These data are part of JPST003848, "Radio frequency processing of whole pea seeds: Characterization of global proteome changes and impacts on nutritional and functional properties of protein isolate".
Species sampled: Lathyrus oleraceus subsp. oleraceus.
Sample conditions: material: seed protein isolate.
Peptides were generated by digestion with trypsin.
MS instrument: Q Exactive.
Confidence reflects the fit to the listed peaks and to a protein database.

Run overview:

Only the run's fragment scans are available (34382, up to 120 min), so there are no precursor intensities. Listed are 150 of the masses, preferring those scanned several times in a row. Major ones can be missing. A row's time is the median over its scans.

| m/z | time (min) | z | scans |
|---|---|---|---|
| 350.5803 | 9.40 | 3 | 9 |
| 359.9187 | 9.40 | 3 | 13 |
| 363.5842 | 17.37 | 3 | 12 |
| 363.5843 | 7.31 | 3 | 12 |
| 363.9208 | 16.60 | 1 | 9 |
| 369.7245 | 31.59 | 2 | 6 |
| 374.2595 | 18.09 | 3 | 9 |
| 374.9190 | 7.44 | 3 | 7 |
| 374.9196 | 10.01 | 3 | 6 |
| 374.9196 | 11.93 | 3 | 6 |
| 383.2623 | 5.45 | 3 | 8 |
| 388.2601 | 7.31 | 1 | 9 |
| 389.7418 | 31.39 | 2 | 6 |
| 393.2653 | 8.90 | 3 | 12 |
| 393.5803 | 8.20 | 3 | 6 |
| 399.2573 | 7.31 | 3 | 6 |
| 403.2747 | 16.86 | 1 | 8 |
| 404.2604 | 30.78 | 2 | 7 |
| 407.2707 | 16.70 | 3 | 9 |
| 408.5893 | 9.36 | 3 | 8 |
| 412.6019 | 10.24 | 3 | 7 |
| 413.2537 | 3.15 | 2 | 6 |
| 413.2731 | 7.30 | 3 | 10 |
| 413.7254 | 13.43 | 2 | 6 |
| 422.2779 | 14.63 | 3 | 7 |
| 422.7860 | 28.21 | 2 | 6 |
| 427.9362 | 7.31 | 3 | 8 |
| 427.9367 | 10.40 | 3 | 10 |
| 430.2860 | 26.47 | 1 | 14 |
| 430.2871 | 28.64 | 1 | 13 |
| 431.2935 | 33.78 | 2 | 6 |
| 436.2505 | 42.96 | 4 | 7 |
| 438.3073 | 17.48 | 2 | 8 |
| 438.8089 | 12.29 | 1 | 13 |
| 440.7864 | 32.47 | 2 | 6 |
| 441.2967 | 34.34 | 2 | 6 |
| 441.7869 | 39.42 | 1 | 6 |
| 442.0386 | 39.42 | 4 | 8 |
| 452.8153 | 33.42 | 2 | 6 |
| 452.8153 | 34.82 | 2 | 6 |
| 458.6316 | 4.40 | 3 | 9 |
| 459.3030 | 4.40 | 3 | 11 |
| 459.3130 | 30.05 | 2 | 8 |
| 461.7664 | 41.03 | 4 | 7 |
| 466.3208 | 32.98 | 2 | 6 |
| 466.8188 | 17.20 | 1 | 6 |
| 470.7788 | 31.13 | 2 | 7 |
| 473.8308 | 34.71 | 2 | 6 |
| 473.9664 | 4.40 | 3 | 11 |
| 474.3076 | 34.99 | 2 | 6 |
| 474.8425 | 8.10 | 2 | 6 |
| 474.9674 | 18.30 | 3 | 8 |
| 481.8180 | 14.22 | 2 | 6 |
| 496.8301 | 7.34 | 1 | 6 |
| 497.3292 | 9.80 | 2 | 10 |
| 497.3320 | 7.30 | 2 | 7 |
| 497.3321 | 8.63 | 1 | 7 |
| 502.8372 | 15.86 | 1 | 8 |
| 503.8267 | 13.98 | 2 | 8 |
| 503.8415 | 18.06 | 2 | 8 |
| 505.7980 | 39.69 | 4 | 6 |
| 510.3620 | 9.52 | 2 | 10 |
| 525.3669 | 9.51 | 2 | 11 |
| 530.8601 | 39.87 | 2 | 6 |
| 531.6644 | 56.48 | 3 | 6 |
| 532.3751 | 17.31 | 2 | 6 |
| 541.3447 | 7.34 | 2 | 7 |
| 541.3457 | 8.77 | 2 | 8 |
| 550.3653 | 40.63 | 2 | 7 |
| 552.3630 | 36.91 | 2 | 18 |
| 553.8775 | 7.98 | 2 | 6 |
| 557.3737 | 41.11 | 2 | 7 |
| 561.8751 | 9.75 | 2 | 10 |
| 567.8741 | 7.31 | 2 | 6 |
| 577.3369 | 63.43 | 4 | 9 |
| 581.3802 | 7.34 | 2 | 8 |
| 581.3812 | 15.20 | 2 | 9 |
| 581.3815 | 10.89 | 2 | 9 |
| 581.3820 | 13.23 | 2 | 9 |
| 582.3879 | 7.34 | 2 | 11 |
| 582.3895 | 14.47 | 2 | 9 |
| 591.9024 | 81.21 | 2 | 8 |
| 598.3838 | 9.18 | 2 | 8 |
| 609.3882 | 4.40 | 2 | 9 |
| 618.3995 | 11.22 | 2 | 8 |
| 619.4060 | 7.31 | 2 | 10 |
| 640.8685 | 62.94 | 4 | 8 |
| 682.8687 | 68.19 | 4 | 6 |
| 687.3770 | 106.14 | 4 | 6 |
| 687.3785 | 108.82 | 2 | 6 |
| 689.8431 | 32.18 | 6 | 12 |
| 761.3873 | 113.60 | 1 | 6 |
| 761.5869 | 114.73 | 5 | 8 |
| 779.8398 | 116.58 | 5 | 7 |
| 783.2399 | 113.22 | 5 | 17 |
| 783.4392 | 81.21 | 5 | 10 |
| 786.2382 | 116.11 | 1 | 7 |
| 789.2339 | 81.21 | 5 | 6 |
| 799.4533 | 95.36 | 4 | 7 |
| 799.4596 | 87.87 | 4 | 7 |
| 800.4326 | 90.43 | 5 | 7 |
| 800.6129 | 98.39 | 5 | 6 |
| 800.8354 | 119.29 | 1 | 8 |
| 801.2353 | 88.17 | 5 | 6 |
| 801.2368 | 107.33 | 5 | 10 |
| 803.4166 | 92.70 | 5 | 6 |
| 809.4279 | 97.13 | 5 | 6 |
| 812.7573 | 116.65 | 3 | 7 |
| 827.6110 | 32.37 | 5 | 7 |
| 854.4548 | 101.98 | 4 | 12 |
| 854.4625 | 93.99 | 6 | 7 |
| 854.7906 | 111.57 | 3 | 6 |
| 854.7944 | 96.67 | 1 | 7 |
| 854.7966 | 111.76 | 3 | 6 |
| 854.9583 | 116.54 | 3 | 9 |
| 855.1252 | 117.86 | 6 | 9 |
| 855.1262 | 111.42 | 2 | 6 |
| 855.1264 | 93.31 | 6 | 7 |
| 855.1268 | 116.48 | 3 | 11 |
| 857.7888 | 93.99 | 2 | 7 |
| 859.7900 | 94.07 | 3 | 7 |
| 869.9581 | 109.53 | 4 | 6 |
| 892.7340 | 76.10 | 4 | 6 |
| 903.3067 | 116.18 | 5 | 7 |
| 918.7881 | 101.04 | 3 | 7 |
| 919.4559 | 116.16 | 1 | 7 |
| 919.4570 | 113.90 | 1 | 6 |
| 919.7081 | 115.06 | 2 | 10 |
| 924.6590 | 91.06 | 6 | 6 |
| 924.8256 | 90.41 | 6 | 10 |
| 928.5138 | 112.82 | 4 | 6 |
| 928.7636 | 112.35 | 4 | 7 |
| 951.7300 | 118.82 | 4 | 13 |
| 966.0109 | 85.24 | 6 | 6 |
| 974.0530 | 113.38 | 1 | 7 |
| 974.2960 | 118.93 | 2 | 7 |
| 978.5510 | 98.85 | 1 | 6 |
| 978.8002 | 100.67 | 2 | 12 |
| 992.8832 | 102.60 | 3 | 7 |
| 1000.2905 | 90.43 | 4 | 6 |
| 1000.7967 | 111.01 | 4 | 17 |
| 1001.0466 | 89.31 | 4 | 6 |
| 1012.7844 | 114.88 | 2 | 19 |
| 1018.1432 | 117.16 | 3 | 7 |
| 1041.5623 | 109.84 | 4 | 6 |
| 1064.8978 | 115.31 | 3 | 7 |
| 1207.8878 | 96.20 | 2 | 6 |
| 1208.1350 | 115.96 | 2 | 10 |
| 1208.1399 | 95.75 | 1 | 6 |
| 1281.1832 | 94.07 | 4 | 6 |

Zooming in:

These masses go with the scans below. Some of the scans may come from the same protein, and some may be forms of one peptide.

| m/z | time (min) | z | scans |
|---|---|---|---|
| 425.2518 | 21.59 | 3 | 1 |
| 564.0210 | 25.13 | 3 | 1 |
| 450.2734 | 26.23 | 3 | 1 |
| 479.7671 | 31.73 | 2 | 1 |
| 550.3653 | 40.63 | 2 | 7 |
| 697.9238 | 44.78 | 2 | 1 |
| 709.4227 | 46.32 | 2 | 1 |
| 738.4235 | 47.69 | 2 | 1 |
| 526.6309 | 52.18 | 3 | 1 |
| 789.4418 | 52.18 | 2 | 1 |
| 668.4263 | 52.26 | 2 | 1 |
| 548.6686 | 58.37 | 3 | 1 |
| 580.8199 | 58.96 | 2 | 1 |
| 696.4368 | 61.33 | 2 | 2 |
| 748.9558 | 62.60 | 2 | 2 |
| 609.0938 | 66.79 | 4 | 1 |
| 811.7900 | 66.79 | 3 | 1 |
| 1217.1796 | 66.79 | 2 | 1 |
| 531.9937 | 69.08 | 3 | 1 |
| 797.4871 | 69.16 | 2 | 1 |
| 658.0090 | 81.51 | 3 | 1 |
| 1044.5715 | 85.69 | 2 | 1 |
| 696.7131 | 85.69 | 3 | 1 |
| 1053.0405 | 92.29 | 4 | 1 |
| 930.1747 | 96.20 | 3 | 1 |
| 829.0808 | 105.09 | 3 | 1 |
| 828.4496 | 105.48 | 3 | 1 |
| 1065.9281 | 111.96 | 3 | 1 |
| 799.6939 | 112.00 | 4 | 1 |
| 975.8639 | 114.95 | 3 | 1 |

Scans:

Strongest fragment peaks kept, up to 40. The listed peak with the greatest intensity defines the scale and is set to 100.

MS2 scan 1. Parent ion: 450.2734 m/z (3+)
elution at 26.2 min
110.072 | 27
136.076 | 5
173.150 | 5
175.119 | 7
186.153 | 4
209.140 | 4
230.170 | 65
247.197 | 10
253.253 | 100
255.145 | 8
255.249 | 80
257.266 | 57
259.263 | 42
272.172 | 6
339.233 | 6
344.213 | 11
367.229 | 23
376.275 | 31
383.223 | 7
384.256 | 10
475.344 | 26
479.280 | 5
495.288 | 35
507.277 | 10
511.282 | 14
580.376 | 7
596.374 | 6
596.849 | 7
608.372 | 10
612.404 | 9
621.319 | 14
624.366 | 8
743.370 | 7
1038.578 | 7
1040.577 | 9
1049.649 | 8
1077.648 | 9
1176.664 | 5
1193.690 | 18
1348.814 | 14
Matches:
1) (+229.16)-NYNVK(+229.16)PR (prob. 90%)
Source protein: Alpha-glucan water dikinase 1 (KIW84_043385, A0A9D4XFA3)
Peak labels:
mz,ion
175.119,y1
272.172,y2
344.213,b1
507.277,b2
621.319,b3
1077.648,b5
255.145,y2-NH3
612.404,y3-NH3
479.280,a2
1049.649,a5
1348.814,parent
136.076,immonium Y
230.170,whole tag

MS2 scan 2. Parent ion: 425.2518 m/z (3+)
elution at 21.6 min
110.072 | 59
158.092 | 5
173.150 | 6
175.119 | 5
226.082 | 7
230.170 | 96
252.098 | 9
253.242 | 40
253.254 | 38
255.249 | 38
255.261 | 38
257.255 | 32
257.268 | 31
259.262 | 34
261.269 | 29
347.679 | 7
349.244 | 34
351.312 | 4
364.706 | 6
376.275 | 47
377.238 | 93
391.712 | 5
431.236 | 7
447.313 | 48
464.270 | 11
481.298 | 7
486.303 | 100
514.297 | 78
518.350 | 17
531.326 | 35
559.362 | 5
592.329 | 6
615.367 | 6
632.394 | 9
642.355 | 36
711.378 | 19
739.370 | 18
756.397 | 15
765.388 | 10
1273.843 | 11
Matches:
1) (+229.16)-FHQNAAK(+229.16) (prob. 99%)
Source protein: Histone deacetylase hdt1 (KIW84_074497, A0A9D4VRF6)
Peak labels:
mz,ion
376.275,y1
447.313,y2
518.350,y3
632.394,y4
377.238,b1
514.297,b2
642.355,b3
756.397,b4
615.367,y4-NH3
739.370,b4-NH3
349.244,a1
486.303,a2
110.072,immonium H
230.170,whole tag

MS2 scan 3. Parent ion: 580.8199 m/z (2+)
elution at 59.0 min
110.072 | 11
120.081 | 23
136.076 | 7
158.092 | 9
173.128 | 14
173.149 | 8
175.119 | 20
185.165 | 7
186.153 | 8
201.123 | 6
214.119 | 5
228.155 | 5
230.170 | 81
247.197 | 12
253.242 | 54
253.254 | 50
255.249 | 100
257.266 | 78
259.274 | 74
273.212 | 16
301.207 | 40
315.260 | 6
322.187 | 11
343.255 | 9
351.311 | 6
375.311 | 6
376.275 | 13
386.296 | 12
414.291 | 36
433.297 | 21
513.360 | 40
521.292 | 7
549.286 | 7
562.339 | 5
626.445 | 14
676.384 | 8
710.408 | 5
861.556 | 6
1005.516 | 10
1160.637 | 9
Matches:
1) (+229.16)-LYFGEFR (prob. 90%)
Source protein: Aminomethyltransferase, mitochondrial (GDCST, P49364)
Peak labels:
mz,ion
175.119,y1
322.187,y2
343.255,b1
710.408,b4
158.092,y1-NH3
315.260,a1
1160.637,parent
120.081,immonium F
136.076,immonium Y
230.170,whole tag

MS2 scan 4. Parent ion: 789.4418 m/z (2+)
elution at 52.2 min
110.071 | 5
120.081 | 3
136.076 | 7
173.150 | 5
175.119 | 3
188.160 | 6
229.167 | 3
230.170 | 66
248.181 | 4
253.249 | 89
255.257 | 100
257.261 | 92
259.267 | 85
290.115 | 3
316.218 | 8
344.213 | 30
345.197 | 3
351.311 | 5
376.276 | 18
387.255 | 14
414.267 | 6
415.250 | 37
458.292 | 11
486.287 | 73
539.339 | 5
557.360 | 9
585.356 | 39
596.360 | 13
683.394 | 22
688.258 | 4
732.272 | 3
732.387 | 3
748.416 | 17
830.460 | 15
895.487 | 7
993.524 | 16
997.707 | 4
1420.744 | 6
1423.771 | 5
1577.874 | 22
Matches:
1) (+229.16)-NAAVYFSGYK(+229.16) (prob. 99%)
Source protein: Histone deacetylase hdt1 (KIW84_074497, A0A9D4VRF6)
Peak labels:
mz,ion
376.276,y1
539.339,y2
596.360,y3
683.394,y4
830.460,y5
993.524,y6
344.213,b1
415.250,b2
486.287,b3
585.356,b4
748.416,b5
895.487,b6
316.218,a1
387.255,a2
458.292,a3
557.360,a4
1577.874,parent
120.081,immonium F
136.076,immonium Y
230.170,whole tag

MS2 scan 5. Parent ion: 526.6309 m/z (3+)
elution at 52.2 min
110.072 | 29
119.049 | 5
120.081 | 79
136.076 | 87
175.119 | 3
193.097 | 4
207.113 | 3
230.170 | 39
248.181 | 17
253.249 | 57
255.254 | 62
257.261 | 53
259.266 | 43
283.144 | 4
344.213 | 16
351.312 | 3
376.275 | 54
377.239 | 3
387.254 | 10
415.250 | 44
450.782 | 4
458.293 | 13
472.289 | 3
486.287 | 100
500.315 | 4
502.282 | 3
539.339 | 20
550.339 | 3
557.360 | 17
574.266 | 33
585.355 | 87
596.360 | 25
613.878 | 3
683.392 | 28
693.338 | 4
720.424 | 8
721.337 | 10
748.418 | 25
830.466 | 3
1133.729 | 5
The same neutral mass as scan 4, at another charge and at about the same time. The peaks in common include scan 4's b3, b4, b5, y1, y2, y3, y4 and y5.
Matches:
1) (+229.16)-NAAVYFSGYK(+229.16) (prob. 99%)
Source protein: Histone deacetylase hdt1 (KIW84_074497, A0A9D4VRF6)
Peak labels:
mz,ion
376.275,y1
539.339,y2
596.360,y3
683.392,y4
830.466,y5
344.213,b1
415.250,b2
486.287,b3
585.355,b4
748.418,b5
387.254,a2
458.293,a3
557.360,a4
720.424,a5
120.081,immonium F
136.076,immonium Y
230.170,whole tag

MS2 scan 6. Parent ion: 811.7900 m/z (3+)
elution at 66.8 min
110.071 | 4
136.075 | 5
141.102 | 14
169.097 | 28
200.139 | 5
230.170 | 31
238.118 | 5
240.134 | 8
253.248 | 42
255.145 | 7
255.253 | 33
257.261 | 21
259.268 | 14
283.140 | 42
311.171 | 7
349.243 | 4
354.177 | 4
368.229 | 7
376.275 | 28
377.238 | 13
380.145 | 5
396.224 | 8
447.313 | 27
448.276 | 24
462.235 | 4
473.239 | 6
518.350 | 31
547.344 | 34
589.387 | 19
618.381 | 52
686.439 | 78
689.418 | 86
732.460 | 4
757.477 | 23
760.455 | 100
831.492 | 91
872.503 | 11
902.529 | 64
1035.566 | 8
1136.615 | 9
Matches:
1) (+229.16)-FAVAAAAAPANITYDAPAAAK(+229.16) (prob. 99%)
Source protein: 60S acidic ribosomal protein P0 (KIW84_021144, A0A9D4Y705)
Peak labels:
mz,ion
376.275,y1
447.313,y2
518.350,y3
589.387,y4
686.439,y5
757.477,y6
872.503,y7
1035.566,y8
1136.615,y9
377.238,b1
448.276,b2
547.344,b3
618.381,b4
689.418,b5
760.455,b6
831.492,b7
902.529,b8
349.243,a1
732.460,a6
141.102,AP-CO internal
169.097,AP internal
240.134,AAP internal
283.140,PAN internal
311.171,AAAP internal
354.177,APAN internal
380.145,TYD internal
396.224,PANI internal
136.075,immonium Y
230.170,whole tag

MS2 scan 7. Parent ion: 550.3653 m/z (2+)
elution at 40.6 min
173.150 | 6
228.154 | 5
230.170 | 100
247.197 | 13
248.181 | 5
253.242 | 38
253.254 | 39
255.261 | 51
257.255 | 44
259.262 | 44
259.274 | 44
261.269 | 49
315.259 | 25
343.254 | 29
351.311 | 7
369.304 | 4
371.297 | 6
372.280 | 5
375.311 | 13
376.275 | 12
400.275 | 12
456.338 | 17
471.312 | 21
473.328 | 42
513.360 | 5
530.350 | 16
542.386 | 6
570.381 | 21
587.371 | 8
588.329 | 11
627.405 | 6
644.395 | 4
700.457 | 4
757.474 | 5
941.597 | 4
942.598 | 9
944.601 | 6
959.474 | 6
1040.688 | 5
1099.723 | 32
Matches:
1) (+229.16)-LGPLGGK(+229.16) (prob. 85%)
2) anything else (prob. 15%)
Source protein: Copper ion binding protein (KIW84_042095, A0A9D4XBP5)
Peak labels:
mz,ion
376.275,y1
700.457,y5
757.474,y6
343.254,b1
400.275,b2
315.259,a1
372.280,a2
1099.723,parent
230.170,whole tag

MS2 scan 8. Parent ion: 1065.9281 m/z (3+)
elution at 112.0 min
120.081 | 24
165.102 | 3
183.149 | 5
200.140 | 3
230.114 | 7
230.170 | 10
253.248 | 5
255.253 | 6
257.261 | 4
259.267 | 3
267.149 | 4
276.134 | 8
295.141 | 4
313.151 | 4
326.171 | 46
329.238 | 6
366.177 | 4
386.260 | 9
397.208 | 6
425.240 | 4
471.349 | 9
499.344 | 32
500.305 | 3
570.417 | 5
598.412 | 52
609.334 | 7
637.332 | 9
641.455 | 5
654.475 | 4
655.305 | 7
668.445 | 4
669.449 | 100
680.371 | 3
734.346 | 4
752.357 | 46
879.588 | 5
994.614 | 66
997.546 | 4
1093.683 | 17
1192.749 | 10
Matches:
1) (+229.16)-VGLVAPIDVVVPPGNTGLDPSQTSFFQVL (prob. 90%)
Source protein: 60S acidic ribosomal protein P0 (KIW84_021144, A0A9D4Y705)
Peak labels:
mz,ion
329.238,b1
386.260,b2
499.344,b3
598.412,b4
669.449,b5
879.588,b7
994.614,b8
1093.683,b9
1192.749,b10
471.349,a3
570.417,a4
641.455,a5
230.114,QT internal
276.134,FQ internal
295.141,PSQ-H2O internal
313.151,PSQ internal
326.171,PID internal
366.177,PPGN internal
397.208,APID internal
425.240,PIDV internal
120.081,immonium F
230.170,whole tag

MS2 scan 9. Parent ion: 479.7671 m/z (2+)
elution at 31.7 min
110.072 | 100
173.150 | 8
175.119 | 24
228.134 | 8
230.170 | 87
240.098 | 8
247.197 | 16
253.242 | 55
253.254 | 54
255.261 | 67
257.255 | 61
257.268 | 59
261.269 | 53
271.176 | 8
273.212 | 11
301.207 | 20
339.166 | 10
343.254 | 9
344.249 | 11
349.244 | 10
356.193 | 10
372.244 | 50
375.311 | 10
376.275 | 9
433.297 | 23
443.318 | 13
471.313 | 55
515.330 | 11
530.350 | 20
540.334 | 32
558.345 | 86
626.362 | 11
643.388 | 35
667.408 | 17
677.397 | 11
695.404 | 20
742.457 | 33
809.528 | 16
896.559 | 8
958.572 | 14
Matches: none found
Part of the spectrum fits: (+229.16)-AAVSHVQQVLR (3+), giving y1 175.119, b2 372.244, b3 471.313, y4 515.330, b4 558.345, y5 643.388, b5 695.404, y6 742.457

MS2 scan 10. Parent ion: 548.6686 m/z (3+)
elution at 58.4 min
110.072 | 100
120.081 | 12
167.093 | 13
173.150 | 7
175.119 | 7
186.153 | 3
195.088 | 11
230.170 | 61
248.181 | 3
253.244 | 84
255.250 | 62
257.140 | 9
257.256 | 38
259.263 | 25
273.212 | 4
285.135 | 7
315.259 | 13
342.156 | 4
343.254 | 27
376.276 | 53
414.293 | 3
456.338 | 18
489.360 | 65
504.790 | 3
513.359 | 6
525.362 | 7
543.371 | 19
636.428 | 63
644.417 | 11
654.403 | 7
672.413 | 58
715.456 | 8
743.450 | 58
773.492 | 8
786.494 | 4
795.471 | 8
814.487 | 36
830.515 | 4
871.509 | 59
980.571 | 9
Matches:
1) (+229.16)-ILSEAAGHFLK(+229.16) (prob. 99%)
Source protein: Proteasome activator subunit 4 (KIW84_054632, A0A9D4WVV0)
Peak labels:
mz,ion
376.276,y1
489.360,y2
636.428,y3
773.492,y4
830.515,y5
343.254,b1
456.338,b2
543.371,b3
672.413,b4
743.450,b5
814.487,b6
871.509,b7
504.790,b8 2+
525.362,b3-H2O
654.403,b4-H2O
315.259,a1
644.417,a4
715.456,a5
786.494,a6
167.093,GH-CO internal
195.088,GH internal
257.140,HF-CO internal
285.135,HF internal
342.156,GHF internal
110.072,immonium H
120.081,immonium F
230.170,whole tag

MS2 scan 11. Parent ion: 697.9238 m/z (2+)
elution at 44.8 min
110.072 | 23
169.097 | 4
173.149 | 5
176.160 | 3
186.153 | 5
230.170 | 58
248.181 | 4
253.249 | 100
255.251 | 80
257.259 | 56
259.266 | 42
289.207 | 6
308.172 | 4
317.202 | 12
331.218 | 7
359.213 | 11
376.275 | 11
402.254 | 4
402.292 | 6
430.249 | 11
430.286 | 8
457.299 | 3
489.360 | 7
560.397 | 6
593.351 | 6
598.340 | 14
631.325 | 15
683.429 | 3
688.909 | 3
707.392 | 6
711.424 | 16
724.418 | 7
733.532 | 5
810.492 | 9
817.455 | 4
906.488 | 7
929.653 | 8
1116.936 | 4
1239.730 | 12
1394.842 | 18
Matches:
1) (+229.16)-SLYNQALK(+229.16) (prob. 90%)
Source protein: Proteasome activator subunit 4 (KIW84_054632, A0A9D4WVV0)
Peak labels:
mz,ion
376.275,y1
489.360,y2
560.397,y3
317.202,b1
430.286,b2
593.351,b3
707.392,b4
906.488,b6
289.207,a1
402.292,a2
1394.842,parent
230.170,whole tag

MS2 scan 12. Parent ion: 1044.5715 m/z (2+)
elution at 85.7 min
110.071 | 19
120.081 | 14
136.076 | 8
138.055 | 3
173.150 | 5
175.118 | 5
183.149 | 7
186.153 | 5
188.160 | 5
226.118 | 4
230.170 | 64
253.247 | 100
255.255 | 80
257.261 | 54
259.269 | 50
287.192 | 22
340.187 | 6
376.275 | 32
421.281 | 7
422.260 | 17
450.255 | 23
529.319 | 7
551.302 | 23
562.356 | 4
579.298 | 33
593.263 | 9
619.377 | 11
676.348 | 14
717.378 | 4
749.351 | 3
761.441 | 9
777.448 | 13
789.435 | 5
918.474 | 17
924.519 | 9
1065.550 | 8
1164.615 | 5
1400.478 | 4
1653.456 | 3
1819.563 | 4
Matches:
1) (+229.16)-GYEPIEFVFGTGWK(+229.16) (prob. 90%)
Source protein: CXXC motif containing zinc binding protein (KIW84_060542, A0A9D4VZY3)
Peak labels:
mz,ion
376.275,y1
562.356,y2
619.377,y3
777.448,y5
924.519,y6
287.192,b1
450.255,b2
579.298,b3
676.348,b4
789.435,b5
918.474,b6
1065.550,b7
1164.615,b8
422.260,a2
551.302,a3
761.441,a5
340.187,EPI internal
120.081,immonium F
136.076,immonium Y
230.170,whole tag

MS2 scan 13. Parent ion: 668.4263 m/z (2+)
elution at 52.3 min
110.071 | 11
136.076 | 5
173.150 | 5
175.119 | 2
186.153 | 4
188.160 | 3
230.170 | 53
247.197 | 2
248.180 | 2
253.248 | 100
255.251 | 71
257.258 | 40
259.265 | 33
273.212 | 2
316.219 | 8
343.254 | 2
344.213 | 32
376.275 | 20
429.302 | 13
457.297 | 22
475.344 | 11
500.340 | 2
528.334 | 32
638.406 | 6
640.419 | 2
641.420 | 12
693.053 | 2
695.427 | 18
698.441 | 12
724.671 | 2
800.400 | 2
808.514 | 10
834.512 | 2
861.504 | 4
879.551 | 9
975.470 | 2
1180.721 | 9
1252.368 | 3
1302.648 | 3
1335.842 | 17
Matches:
1) (+229.16)-NIAIGYVK(+229.16) (prob. 99%)
Source protein: Aminomethyltransferase, mitochondrial (GDCST, P49364)
Peak labels:
mz,ion
376.275,y1
475.344,y2
638.406,y3
695.427,y4
808.514,y5
879.551,y6
344.213,b1
457.297,b2
528.334,b3
641.420,b4
698.441,b5
861.504,b6
316.219,a1
429.302,a2
500.340,a3
1335.842,parent
136.076,immonium Y
230.170,whole tag

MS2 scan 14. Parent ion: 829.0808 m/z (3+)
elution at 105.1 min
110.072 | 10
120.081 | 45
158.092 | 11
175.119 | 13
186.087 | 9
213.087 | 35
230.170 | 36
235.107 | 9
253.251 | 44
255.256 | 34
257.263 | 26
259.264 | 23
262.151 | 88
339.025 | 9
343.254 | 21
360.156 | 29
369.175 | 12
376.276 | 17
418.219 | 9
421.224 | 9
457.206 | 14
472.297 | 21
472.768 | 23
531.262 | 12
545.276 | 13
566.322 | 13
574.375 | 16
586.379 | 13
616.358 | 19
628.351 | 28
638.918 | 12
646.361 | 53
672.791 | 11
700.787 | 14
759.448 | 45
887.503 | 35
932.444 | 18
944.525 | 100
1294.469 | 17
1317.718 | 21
Matches:
1) [+229.1629]-IESSLQGLFSC[+45.9877]LPDFVPDSR (prob. 90%)
Source protein: Proteasome activator subunit 4 (KIW84_054632, A0A9D4WVV0)
Peak labels:
mz,ion
175.119,y1
262.151,y2
932.444,y8
343.254,b1
472.297,b2
646.361,b4
759.448,b5
887.503,b6
944.525,b7
158.092,y1-NH3
360.156,y3-NH3
457.206,y4-NH3
628.351,b4-H2O
186.087,QG internal
213.087,PD internal
235.107,FS internal
120.081,immonium F
230.170,whole tag

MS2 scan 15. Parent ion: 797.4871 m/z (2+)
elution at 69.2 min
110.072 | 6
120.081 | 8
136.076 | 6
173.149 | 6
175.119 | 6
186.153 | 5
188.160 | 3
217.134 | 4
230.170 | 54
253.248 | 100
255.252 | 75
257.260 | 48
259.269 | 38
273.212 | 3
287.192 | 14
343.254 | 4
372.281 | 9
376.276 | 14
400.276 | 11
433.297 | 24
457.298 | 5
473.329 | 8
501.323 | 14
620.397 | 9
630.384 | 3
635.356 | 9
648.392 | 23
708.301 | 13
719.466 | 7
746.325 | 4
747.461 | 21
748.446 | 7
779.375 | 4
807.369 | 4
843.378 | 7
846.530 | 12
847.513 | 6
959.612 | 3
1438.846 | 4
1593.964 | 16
Matches:
1) (+229.16)-GLTFVVLSDGK(+229.16) (prob. 99%)
Source protein: Alpha-glucan water dikinase 1 (KIW84_043385, A0A9D4XFA3)
Peak labels:
mz,ion
376.276,y1
433.297,y2
635.356,y4
748.446,y5
847.513,y6
287.192,b1
400.276,b2
501.323,b3
648.392,b4
747.461,b5
846.530,b6
959.612,b7
630.384,b4-H2O
372.281,a2
473.329,a3
620.397,a4
719.466,a5
1593.964,parent
120.081,immonium F
230.170,whole tag

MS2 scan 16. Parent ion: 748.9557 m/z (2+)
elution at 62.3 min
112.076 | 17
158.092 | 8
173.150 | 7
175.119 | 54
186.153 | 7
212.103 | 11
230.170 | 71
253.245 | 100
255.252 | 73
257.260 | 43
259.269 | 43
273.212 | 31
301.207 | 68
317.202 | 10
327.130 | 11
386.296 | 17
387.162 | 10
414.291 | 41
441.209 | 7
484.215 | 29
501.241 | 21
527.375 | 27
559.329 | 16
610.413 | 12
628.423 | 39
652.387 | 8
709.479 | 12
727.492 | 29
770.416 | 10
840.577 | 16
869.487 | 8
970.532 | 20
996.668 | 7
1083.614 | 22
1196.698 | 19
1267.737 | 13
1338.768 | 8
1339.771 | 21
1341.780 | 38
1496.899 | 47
Matches:
1) (+229.16)-AILTVLRPNDR (prob. 75%)
2) anything else (prob. 25%)
Peak labels:
mz,ion
175.119,y1
501.241,y4
770.416,y6
869.487,y7
970.532,y8
1083.614,y9
1196.698,y10
301.207,b1
414.291,b2
527.375,b3
628.423,b4
727.492,b5
840.577,b6
996.668,b7
158.092,y1-NH3
387.162,y3-NH3
484.215,y4-NH3
610.413,b4-H2O
709.479,b5-H2O
273.212,a1
386.296,a2
212.103,PN internal
327.130,PND internal
230.170,whole tag

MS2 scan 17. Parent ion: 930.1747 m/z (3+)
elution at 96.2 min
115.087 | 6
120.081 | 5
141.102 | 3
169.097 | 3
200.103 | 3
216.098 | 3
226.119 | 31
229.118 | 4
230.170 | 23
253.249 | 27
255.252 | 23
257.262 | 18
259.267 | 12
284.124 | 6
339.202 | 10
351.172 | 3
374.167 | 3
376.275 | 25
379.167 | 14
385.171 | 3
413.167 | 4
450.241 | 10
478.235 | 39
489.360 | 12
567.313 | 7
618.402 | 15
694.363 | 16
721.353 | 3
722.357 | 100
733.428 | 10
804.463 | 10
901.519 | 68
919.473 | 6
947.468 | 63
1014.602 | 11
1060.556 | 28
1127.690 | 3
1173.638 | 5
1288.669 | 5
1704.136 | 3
Matches:
1) [+229.1629]-C[+45.9877]VPFPQILDSSQALLPADELK[+229.1629] (prob. 90%)
Source protein: Sulfurtransferase (KIW84_010268, A0A9D4YKE6)
Peak labels:
mz,ion
376.275,y1
489.360,y2
618.402,y3
733.428,y4
804.463,y5
901.519,y6
1014.602,y7
1127.690,y8
379.167,b1
478.235,b2
722.357,b4
947.468,b6
1060.556,b7
1173.638,b8
1288.669,b9
351.172,a1
450.241,a2
694.363,a4
919.473,a6
141.102,PA-CO internal
169.097,PA internal
200.103,QA internal
216.098,SQ internal
226.119,PQ internal
229.118,LD internal
284.124,PAD internal
339.202,PQI internal
374.167,SSQA internal
413.167,PADE internal
567.313,PQILD internal
120.081,immonium F
230.170,whole tag

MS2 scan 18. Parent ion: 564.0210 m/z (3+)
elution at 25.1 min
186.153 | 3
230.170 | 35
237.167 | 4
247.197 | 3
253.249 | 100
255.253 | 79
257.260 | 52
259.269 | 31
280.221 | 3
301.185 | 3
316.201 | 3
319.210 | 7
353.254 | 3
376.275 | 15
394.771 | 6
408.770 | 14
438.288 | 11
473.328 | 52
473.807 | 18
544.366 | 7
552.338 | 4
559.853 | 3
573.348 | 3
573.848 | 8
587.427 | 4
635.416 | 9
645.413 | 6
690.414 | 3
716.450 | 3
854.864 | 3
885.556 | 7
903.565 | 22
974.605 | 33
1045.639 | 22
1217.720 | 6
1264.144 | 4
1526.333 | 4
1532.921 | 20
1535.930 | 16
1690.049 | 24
Matches:
1) (+229.16)-K(+229.16)TQSAATAPK(+229.16) (prob. 99%)
Source protein: Histone H2A (KIW84_057372, A0A9D4X5R6)
Peak labels:
mz,ion
376.275,y1
473.328,y2
237.167,y2 2+
544.366,y3
645.413,y4
716.450,y5
587.427,b1
408.770,b3 2+
903.565,b4
974.605,b5
1045.639,b6
573.848,b7 2+
1217.720,b8
885.556,b4-H2O
1690.049,parent
230.170,whole tag

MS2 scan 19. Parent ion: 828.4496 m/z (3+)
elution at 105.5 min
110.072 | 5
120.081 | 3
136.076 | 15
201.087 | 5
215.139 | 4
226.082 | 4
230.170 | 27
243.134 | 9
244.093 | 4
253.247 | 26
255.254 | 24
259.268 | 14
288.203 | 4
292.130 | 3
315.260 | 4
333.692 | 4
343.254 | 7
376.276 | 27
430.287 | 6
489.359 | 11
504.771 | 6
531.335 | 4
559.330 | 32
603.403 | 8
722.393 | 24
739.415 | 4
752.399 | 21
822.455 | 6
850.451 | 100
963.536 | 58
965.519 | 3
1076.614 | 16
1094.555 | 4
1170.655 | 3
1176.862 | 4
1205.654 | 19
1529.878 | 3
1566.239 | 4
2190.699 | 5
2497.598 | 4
Matches:
1) [+229.1629]-ISEYQIIEIAENVC[+45.9877]NLK[+229.1629] (prob. 90%)
Source protein: Saposin B-type domain-containing protein (KIW84_011263, A0A9D4YM86)
Peak labels:
mz,ion
376.276,y1
489.359,y2
603.403,y3
752.399,y4
965.519,y6
1094.555,y7
343.254,b1
430.287,b2
559.330,b3
722.393,b4
850.451,b5
963.536,b6
1076.614,b7
1205.654,b8
315.260,a1
531.335,a3
822.455,a5
201.087,AE internal
215.139,IE-CO internal
226.082,EN-H2O internal
243.134,IE internal
244.093,EN internal
292.130,YQ internal
136.076,immonium Y
230.170,whole tag

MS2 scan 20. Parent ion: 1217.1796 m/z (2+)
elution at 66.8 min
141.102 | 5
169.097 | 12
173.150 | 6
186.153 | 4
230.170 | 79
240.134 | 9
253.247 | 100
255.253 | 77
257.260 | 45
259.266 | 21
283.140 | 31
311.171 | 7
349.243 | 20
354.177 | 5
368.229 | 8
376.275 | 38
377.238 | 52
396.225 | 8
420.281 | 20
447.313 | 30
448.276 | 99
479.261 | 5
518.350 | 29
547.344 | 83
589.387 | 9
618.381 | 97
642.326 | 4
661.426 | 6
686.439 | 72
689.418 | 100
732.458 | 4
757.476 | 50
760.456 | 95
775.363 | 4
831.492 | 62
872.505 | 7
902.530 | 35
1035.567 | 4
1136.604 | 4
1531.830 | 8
The same neutral mass as scan 6, in a different charge state and at about the same time. Recurring here: that scan's y2, y3, y4, y5, y6, y7, y8 and y9.
Matches:
1) (+229.16)-FAVAAAAAPANITYDAPAAAK(+229.16) (prob. 99%)
Source protein: 60S acidic ribosomal protein P0 (KIW84_021144, A0A9D4Y705)
Peak labels:
mz,ion
376.275,y1
447.313,y2
518.350,y3
589.387,y4
686.439,y5
757.476,y6
872.505,y7
1035.567,y8
1136.604,y9
1531.830,y13
377.238,b1
448.276,b2
547.344,b3
618.381,b4
689.418,b5
760.456,b6
831.492,b7
902.530,b8
349.243,a1
420.281,a2
661.426,a5
732.458,a6
141.102,AP-CO internal
169.097,AP internal
240.134,AAP internal
283.140,PAN internal
311.171,AAAP internal
354.177,APAN internal
396.225,PANI internal
230.170,whole tag

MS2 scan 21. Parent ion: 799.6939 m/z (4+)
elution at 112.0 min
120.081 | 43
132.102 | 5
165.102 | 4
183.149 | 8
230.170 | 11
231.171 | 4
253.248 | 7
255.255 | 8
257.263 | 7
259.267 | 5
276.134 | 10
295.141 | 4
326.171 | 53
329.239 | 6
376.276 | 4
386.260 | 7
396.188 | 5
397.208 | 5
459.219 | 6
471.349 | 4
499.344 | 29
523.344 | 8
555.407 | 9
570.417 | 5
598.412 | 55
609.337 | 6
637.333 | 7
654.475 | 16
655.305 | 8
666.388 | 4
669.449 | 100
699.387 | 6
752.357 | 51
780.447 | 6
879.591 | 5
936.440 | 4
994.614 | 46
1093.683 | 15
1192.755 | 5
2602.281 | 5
Same neutral mass as scan 8, at another charge and at about the same time. The peaks in common include scan 8's b2, b3, b4, b5, b7, b8, b9 and b10.
Matches:
1) (+229.16)-VGLVAPIDVVVPPGNTGLDPSQTSFFQVL (prob. 90%)
Source protein: 60S acidic ribosomal protein P0 (KIW84_021144, A0A9D4Y705)
Peak labels:
mz,ion
132.102,y1
231.171,y2
329.239,b1
386.260,b2
499.344,b3
598.412,b4
669.449,b5
879.591,b7
994.614,b8
1093.683,b9
1192.755,b10
471.349,a3
570.417,a4
276.134,FQ internal
326.171,PID internal
397.208,APID internal
120.081,immonium F
230.170,whole tag

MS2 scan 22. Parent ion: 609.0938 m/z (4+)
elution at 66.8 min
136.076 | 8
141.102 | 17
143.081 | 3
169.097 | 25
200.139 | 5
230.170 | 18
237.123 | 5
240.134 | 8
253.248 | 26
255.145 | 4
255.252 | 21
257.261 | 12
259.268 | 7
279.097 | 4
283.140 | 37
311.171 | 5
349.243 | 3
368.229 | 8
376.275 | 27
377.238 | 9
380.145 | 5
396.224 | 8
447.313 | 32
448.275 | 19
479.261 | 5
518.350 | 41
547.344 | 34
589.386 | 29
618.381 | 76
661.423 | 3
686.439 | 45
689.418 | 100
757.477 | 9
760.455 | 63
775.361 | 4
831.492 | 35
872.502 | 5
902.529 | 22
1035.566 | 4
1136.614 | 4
The same neutral mass as scan 20, at another charge and at about the same time. Recurring here: scan 20's y2, y3, y4, y5, y6, y7, y8 and y9.
Matches:
1) (+229.16)-FAVAAAAAPANITYDAPAAAK(+229.16) (prob. 99%)
Source protein: 60S acidic ribosomal protein P0 (KIW84_021144, A0A9D4Y705)
Peak labels:
mz,ion
376.275,y1
447.313,y2
518.350,y3
589.386,y4
686.439,y5
757.477,y6
872.502,y7
1035.566,y8
1136.614,y9
377.238,b1
448.275,b2
547.344,b3
618.381,b4
689.418,b5
760.455,b6
831.492,b7
902.529,b8
349.243,a1
661.423,a5
141.102,AP-CO internal
143.081,AA internal
169.097,AP internal
240.134,AAP internal
279.097,YD internal
283.140,PAN internal
311.171,AAAP internal
380.145,TYD internal
396.224,PANI internal
136.076,immonium Y
230.170,whole tag

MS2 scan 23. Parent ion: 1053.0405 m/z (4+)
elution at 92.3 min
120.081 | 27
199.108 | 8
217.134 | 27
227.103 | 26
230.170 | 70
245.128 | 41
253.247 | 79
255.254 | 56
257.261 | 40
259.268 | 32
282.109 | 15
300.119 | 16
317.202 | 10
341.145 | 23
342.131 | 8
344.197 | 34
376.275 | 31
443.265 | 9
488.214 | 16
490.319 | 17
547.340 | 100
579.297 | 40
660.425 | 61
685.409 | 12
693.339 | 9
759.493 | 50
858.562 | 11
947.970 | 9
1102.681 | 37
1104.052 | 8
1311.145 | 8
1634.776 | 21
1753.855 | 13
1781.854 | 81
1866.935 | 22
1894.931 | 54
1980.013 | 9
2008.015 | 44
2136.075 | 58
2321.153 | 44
Matches:
1) (+229.16)-SFDNLNNWREEFLIQANPSDPENFPFVVIGNK(+229.16) (prob. 99%)
Source protein: Ras-related protein Rab7 (P31022)
Peak labels:
mz,ion
376.275,y1
490.319,y2
547.340,y3
660.425,y4
759.493,y5
858.562,y6
1102.681,y8
317.202,b1
579.297,b3
693.339,b4
1634.776,b11
1781.854,b12
1894.931,b13
947.970,b13 2+
2008.015,b14
2136.075,b15
1104.052,b16 2+
2321.153,b17
1753.855,a12
1866.935,a13
1980.013,a14
199.108,PE-CO internal
217.134,FP-CO internal
227.103,PE internal
245.128,FP internal
282.109,PSD-H2O internal
300.119,PSD internal
341.145,PEN internal
342.131,DPE internal
344.197,PFV internal
443.265,PFVV internal
488.214,PENF internal
120.081,immonium F
230.170,whole tag

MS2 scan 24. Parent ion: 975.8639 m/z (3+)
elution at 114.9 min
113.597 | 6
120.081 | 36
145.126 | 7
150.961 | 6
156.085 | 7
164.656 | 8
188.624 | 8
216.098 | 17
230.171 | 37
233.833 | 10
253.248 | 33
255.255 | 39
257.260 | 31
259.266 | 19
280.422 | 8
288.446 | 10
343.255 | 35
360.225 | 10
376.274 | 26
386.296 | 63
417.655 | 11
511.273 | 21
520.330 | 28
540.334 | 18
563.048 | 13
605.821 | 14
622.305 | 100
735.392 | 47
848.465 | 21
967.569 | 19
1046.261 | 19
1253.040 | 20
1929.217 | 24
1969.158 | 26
Matches:
1) [+229.1629]-LC[+47.9847]QLLDEFSQILIVNADNVGSK[+229.1629] (prob. 40%)
2) anything else (prob. 60%)
Source protein: 60S acidic ribosomal protein P0 (KIW84_021144, A0A9D4Y705), if the peptide is right
Peak labels:
mz,ion
376.274,y1
520.330,y3
343.255,b1
622.305,b3
735.392,b4
848.465,b5
120.081,immonium F
230.171,whole tag

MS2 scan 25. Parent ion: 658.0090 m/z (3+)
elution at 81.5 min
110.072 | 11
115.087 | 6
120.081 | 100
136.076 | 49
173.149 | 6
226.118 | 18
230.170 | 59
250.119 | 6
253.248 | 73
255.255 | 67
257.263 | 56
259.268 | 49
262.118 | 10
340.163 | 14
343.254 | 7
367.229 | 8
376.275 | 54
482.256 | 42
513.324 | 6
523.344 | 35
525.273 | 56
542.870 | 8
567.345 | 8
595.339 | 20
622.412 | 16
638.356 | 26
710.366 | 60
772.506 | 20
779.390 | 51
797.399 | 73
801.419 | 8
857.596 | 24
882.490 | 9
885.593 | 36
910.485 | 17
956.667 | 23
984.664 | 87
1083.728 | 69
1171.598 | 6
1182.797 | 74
Matches:
1) [+229.1629]-HDIDSLFNYLC[+45.9877]K[+229.1629] (prob. 90%)
Source protein: Saposin B-type domain-containing protein (KIW84_011263, A0A9D4YM86)
Peak labels:
mz,ion
376.275,y1
525.273,y2
638.356,y3
801.419,y4
367.229,b1
482.256,b2
595.339,b3
710.366,b4
797.399,b5
910.485,b6
1171.598,b8
779.390,b5-H2O
567.345,a3
882.490,a6
262.118,FN internal
110.072,immonium H
120.081,immonium F
136.076,immonium Y
230.170,whole tag

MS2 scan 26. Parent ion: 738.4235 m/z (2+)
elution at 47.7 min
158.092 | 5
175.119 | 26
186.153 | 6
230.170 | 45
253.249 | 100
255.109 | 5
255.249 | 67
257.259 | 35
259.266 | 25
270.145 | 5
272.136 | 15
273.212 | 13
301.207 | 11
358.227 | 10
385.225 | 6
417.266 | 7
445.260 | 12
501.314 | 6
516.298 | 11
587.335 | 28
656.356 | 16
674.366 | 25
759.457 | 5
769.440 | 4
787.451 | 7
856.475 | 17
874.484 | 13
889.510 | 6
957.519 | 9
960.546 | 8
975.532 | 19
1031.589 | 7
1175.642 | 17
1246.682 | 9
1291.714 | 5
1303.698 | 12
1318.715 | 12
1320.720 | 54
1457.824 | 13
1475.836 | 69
Matches:
1) (+229.16)-AGSAASLSTLVNR (prob. 99%)
Source protein: Alpha-glucan water dikinase 1 (KIW84_043385, A0A9D4XFA3)
Peak labels:
mz,ion
175.119,y1
501.314,y4
889.510,y8
960.546,y9
1031.589,y10
1175.642,y12
301.207,b1
358.227,b2
445.260,b3
516.298,b4
587.335,b5
674.366,b6
787.451,b7
874.484,b8
975.532,b9
158.092,y1-NH3
272.136,y2-NH3
656.356,b6-H2O
769.440,b7-H2O
856.475,b8-H2O
957.519,b9-H2O
273.212,a1
417.266,a3
759.457,a7
1475.836,parent
230.170,whole tag

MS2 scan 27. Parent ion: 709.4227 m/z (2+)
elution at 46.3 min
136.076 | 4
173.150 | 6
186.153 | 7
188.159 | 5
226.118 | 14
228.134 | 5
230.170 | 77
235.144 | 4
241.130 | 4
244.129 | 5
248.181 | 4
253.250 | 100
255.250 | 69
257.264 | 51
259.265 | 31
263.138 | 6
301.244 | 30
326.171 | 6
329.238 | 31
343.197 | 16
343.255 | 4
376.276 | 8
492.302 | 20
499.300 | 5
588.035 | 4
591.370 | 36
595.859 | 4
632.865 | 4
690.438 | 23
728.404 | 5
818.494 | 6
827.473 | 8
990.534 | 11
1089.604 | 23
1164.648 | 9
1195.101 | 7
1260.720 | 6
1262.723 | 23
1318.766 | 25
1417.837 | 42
Matches:
1) (+229.16)-VYVVQTRPQV (prob. 99%)
Source protein: Alpha-glucan water dikinase 1 (KIW84_043385, A0A9D4XFA3)
Peak labels:
mz,ion
343.197,y3
499.300,y4
728.404,y6
827.473,y7
1089.604,y9
329.238,b1
492.302,b2
591.370,b3
690.438,b4
818.494,b5
228.134,y2-H2O
326.171,y3-NH3
301.244,a1
1417.837,parent
136.076,immonium Y
230.170,whole tag

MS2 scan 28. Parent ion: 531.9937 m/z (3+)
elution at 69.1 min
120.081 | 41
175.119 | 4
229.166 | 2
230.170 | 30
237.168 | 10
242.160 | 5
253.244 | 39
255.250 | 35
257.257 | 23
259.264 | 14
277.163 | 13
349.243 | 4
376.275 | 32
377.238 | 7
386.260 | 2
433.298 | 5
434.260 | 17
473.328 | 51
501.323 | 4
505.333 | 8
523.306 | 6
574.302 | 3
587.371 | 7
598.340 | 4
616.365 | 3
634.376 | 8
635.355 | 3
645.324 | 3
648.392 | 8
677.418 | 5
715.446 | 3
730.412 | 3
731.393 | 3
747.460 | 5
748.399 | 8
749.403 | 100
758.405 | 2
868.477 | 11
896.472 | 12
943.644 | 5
Same neutral mass as scan 15, in a different charge state and at about the same time. The peaks in common include that scan's b3, b4, b5, y1, y2 and y4.
Matches:
1) (+229.16)-GLTFVVLSDGK(+229.16) (prob. 98%)
Source protein: Alpha-glucan water dikinase 1 (KIW84_043385, A0A9D4XFA3)
Peak labels:
mz,ion
376.275,y1
433.298,y2
635.355,y4
501.323,b3
648.392,b4
747.460,b5
473.328,a3
120.081,immonium F
230.170,whole tag
Likely co-fragmented peptide: (+229.16)-FGVTDFINPK(+229.16) (3+), giving b2 434.260, y3 587.371, b4 634.376, b5 749.403, b6 896.472

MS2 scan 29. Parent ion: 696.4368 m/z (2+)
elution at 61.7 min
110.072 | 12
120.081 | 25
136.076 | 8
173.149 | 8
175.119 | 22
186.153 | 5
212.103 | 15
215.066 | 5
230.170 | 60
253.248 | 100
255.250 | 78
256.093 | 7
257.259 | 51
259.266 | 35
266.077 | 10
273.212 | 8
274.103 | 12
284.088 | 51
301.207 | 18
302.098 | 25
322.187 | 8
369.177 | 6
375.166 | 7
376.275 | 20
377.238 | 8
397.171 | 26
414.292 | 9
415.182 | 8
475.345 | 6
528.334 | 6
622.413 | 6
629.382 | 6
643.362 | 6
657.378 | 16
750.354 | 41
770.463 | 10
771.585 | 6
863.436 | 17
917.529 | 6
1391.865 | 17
Matches:
1) (+229.16)-AINELFVK(+229.16) (prob. 99%)
Source protein: Proteasome activator subunit 4 (KIW84_054632, A0A9D4WVV0)
Peak labels:
mz,ion
376.275,y1
475.345,y2
622.413,y3
301.207,b1
414.292,b2
528.334,b3
657.378,b4
770.463,b5
917.529,b6
273.212,a1
629.382,a4
1391.865,parent
120.081,immonium F
230.170,whole tag

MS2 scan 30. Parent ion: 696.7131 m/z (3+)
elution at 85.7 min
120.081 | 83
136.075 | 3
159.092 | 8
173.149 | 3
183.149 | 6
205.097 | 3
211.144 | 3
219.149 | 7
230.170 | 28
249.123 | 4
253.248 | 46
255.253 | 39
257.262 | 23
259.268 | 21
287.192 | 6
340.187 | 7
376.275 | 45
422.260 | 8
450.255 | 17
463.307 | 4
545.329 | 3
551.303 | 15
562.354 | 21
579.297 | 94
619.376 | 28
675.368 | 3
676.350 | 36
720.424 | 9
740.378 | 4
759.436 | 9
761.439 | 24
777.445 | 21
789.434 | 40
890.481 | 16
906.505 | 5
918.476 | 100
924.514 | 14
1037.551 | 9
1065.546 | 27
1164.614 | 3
Same neutral mass as scan 12, at another charge and at about the same time. Shared peaks include that scan's b6, b7, b8, y1, y2, y3, y5 and y6.
Matches:
1) (+229.16)-GYEPIEFVFGTGWK(+229.16) (prob. 99%)
Source protein: CXXC motif containing zinc binding protein (KIW84_060542, A0A9D4VZY3)
Peak labels:
mz,ion
376.275,y1
562.354,y2
619.376,y3
720.424,y4
777.445,y5
924.514,y6
287.192,b1
450.255,b2
579.297,b3
676.350,b4
789.434,b5
918.476,b6
1065.546,b7
1164.614,b8
545.329,y2-NH3
759.436,y5-H2O
906.505,y6-H2O
422.260,a2
551.303,a3
761.439,a5
890.481,a6
1037.551,a7
183.149,PI-CO internal
205.097,FG internal
211.144,PI internal
340.187,EPI internal
120.081,immonium F
136.075,immonium Y
159.092,immonium W
230.170,whole tag

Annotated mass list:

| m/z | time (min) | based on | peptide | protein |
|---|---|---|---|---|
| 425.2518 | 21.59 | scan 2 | (+229.16)-FHQNAAK(+229.16) | Histone deacetylase hdt1 (A0A9D4VRF6) |
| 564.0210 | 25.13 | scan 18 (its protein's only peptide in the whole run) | (+229.16)-K(+229.16)TQSAATAPK(+229.16) | Histone H2A (A0A9D4X5R6) (rests on one peptide) |
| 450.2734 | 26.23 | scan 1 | (+229.16)-NYNVK(+229.16)PR | Alpha-glucan water dikinase 1 (A0A9D4XFA3) |
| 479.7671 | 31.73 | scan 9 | not assigned | - |
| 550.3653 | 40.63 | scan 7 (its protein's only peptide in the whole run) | (+229.16)-LGPLGGK(+229.16) | Copper ion binding protein (A0A9D4XBP5) (rests on one peptide) |
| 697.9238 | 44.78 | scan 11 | (+229.16)-SLYNQALK(+229.16) | Proteasome activator subunit 4 (A0A9D4WVV0) |
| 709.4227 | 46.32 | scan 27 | (+229.16)-VYVVQTRPQV | Alpha-glucan water dikinase 1 (A0A9D4XFA3) |
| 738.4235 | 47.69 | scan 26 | (+229.16)-AGSAASLSTLVNR | Alpha-glucan water dikinase 1 (A0A9D4XFA3) |
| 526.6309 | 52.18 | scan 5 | (+229.16)-NAAVYFSGYK(+229.16) | Histone deacetylase hdt1 (A0A9D4VRF6) |
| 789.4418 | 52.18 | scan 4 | (+229.16)-NAAVYFSGYK(+229.16) | Histone deacetylase hdt1 (A0A9D4VRF6) |
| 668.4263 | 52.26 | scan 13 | (+229.16)-NIAIGYVK(+229.16) | GDCST |
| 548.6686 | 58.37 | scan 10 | (+229.16)-ILSEAAGHFLK(+229.16) | Proteasome activator subunit 4 (A0A9D4WVV0) |
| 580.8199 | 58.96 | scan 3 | (+229.16)-LYFGEFR | GDCST |
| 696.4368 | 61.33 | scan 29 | (+229.16)-AINELFVK(+229.16) | Proteasome activator subunit 4 (A0A9D4WVV0) |
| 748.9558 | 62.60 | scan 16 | (+229.16)-AILTVLRPNDR (uncertain) | - |
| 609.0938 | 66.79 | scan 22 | (+229.16)-FAVAAAAAPANITYDAPAAAK(+229.16) | 60S acidic ribosomal protein P0 (A0A9D4Y705) |
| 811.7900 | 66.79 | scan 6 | (+229.16)-FAVAAAAAPANITYDAPAAAK(+229.16) | 60S acidic ribosomal protein P0 (A0A9D4Y705) |
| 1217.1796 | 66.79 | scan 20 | (+229.16)-FAVAAAAAPANITYDAPAAAK(+229.16) | 60S acidic ribosomal protein P0 (A0A9D4Y705) |
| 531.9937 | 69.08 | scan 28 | (+229.16)-GLTFVVLSDGK(+229.16) | Alpha-glucan water dikinase 1 (A0A9D4XFA3) |
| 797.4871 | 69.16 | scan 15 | (+229.16)-GLTFVVLSDGK(+229.16) | Alpha-glucan water dikinase 1 (A0A9D4XFA3) |
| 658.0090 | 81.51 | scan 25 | [+229.1629]-HDIDSLFNYLC[+45.9877]K[+229.1629] | Saposin B-type domain-containing protein (A0A9D4YM86) |
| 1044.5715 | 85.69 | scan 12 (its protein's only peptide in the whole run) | (+229.16)-GYEPIEFVFGTGWK(+229.16) | CXXC motif containing zinc binding protein (A0A9D4VZY3) (rests on one peptide) |
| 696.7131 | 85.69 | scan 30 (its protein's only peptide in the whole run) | (+229.16)-GYEPIEFVFGTGWK(+229.16) | CXXC motif containing zinc binding protein (A0A9D4VZY3) (rests on one peptide) |
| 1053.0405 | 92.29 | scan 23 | (+229.16)-SFDNLNNWREEFLIQANPSDPENFPFVVIGNK(+229.16) | Ras-related protein Rab7 (P31022) |
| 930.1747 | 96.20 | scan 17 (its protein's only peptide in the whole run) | [+229.1629]-C[+45.9877]VPFPQILDSSQALLPADELK[+229.1629] | Sulfurtransferase (A0A9D4YKE6) (rests on one peptide) |
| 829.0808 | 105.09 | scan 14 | [+229.1629]-IESSLQGLFSC[+45.9877]LPDFVPDSR | Proteasome activator subunit 4 (A0A9D4WVV0) |
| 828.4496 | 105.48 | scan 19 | [+229.1629]-ISEYQIIEIAENVC[+45.9877]NLK[+229.1629] | Saposin B-type domain-containing protein (A0A9D4YM86) |
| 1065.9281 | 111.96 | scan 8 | (+229.16)-VGLVAPIDVVVPPGNTGLDPSQTSFFQVL | 60S acidic ribosomal protein P0 (A0A9D4Y705) |
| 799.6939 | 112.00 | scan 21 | (+229.16)-VGLVAPIDVVVPPGNTGLDPSQTSFFQVL | 60S acidic ribosomal protein P0 (A0A9D4Y705) |
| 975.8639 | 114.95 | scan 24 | [+229.1629]-LC[+47.9847]QLLDEFSQILIVNADNVGSK[+229.1629] (only a guess) | 60S acidic ribosomal protein P0 (A0A9D4Y705), if the peptide is right |

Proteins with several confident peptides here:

- Scans 1, 15, 26, 27 and 28: 4 peptides of Alpha-glucan water dikinase 1 (KIW84_043385, A0A9D4XFA3). These scans cover residues 533-543, 633-639, 996-1008 and 1471-1480 of its 1480 residues.
- Scans 2, 4 and 5: 2 peptides of Histone deacetylase hdt1 (KIW84_074497, A0A9D4VRF6). These scans cover residues 91-100 and 278-284 of its 327 residues.
- Scans 3 and 13: 2 peptides of Aminomethyltransferase, mitochondrial (GDCST, P49364). These scans cover residues 206-212 and 364-371 of its 408 residues.
- Scans 6, 8, 20, 21 and 22: 2 peptides of 60S acidic ribosomal protein P0 (KIW84_021144, A0A9D4Y705). These scans cover residues 116-144 and 278-298 of its 320 residues. Scan 24 may belong here too.
- Scans 10, 11, 14 and 29: 4 peptides of Proteasome activator subunit 4 (KIW84_054632, A0A9D4WVV0). These scans cover residues 581-588, 818-837, 1081-1088 and 1161-1171 of its 1817 residues.
- Scans 19 and 25: 2 peptides of Saposin B-type domain-containing protein (KIW84_011263, A0A9D4YM86). These scans cover residues 66-82 and 143-154 of its 298 residues.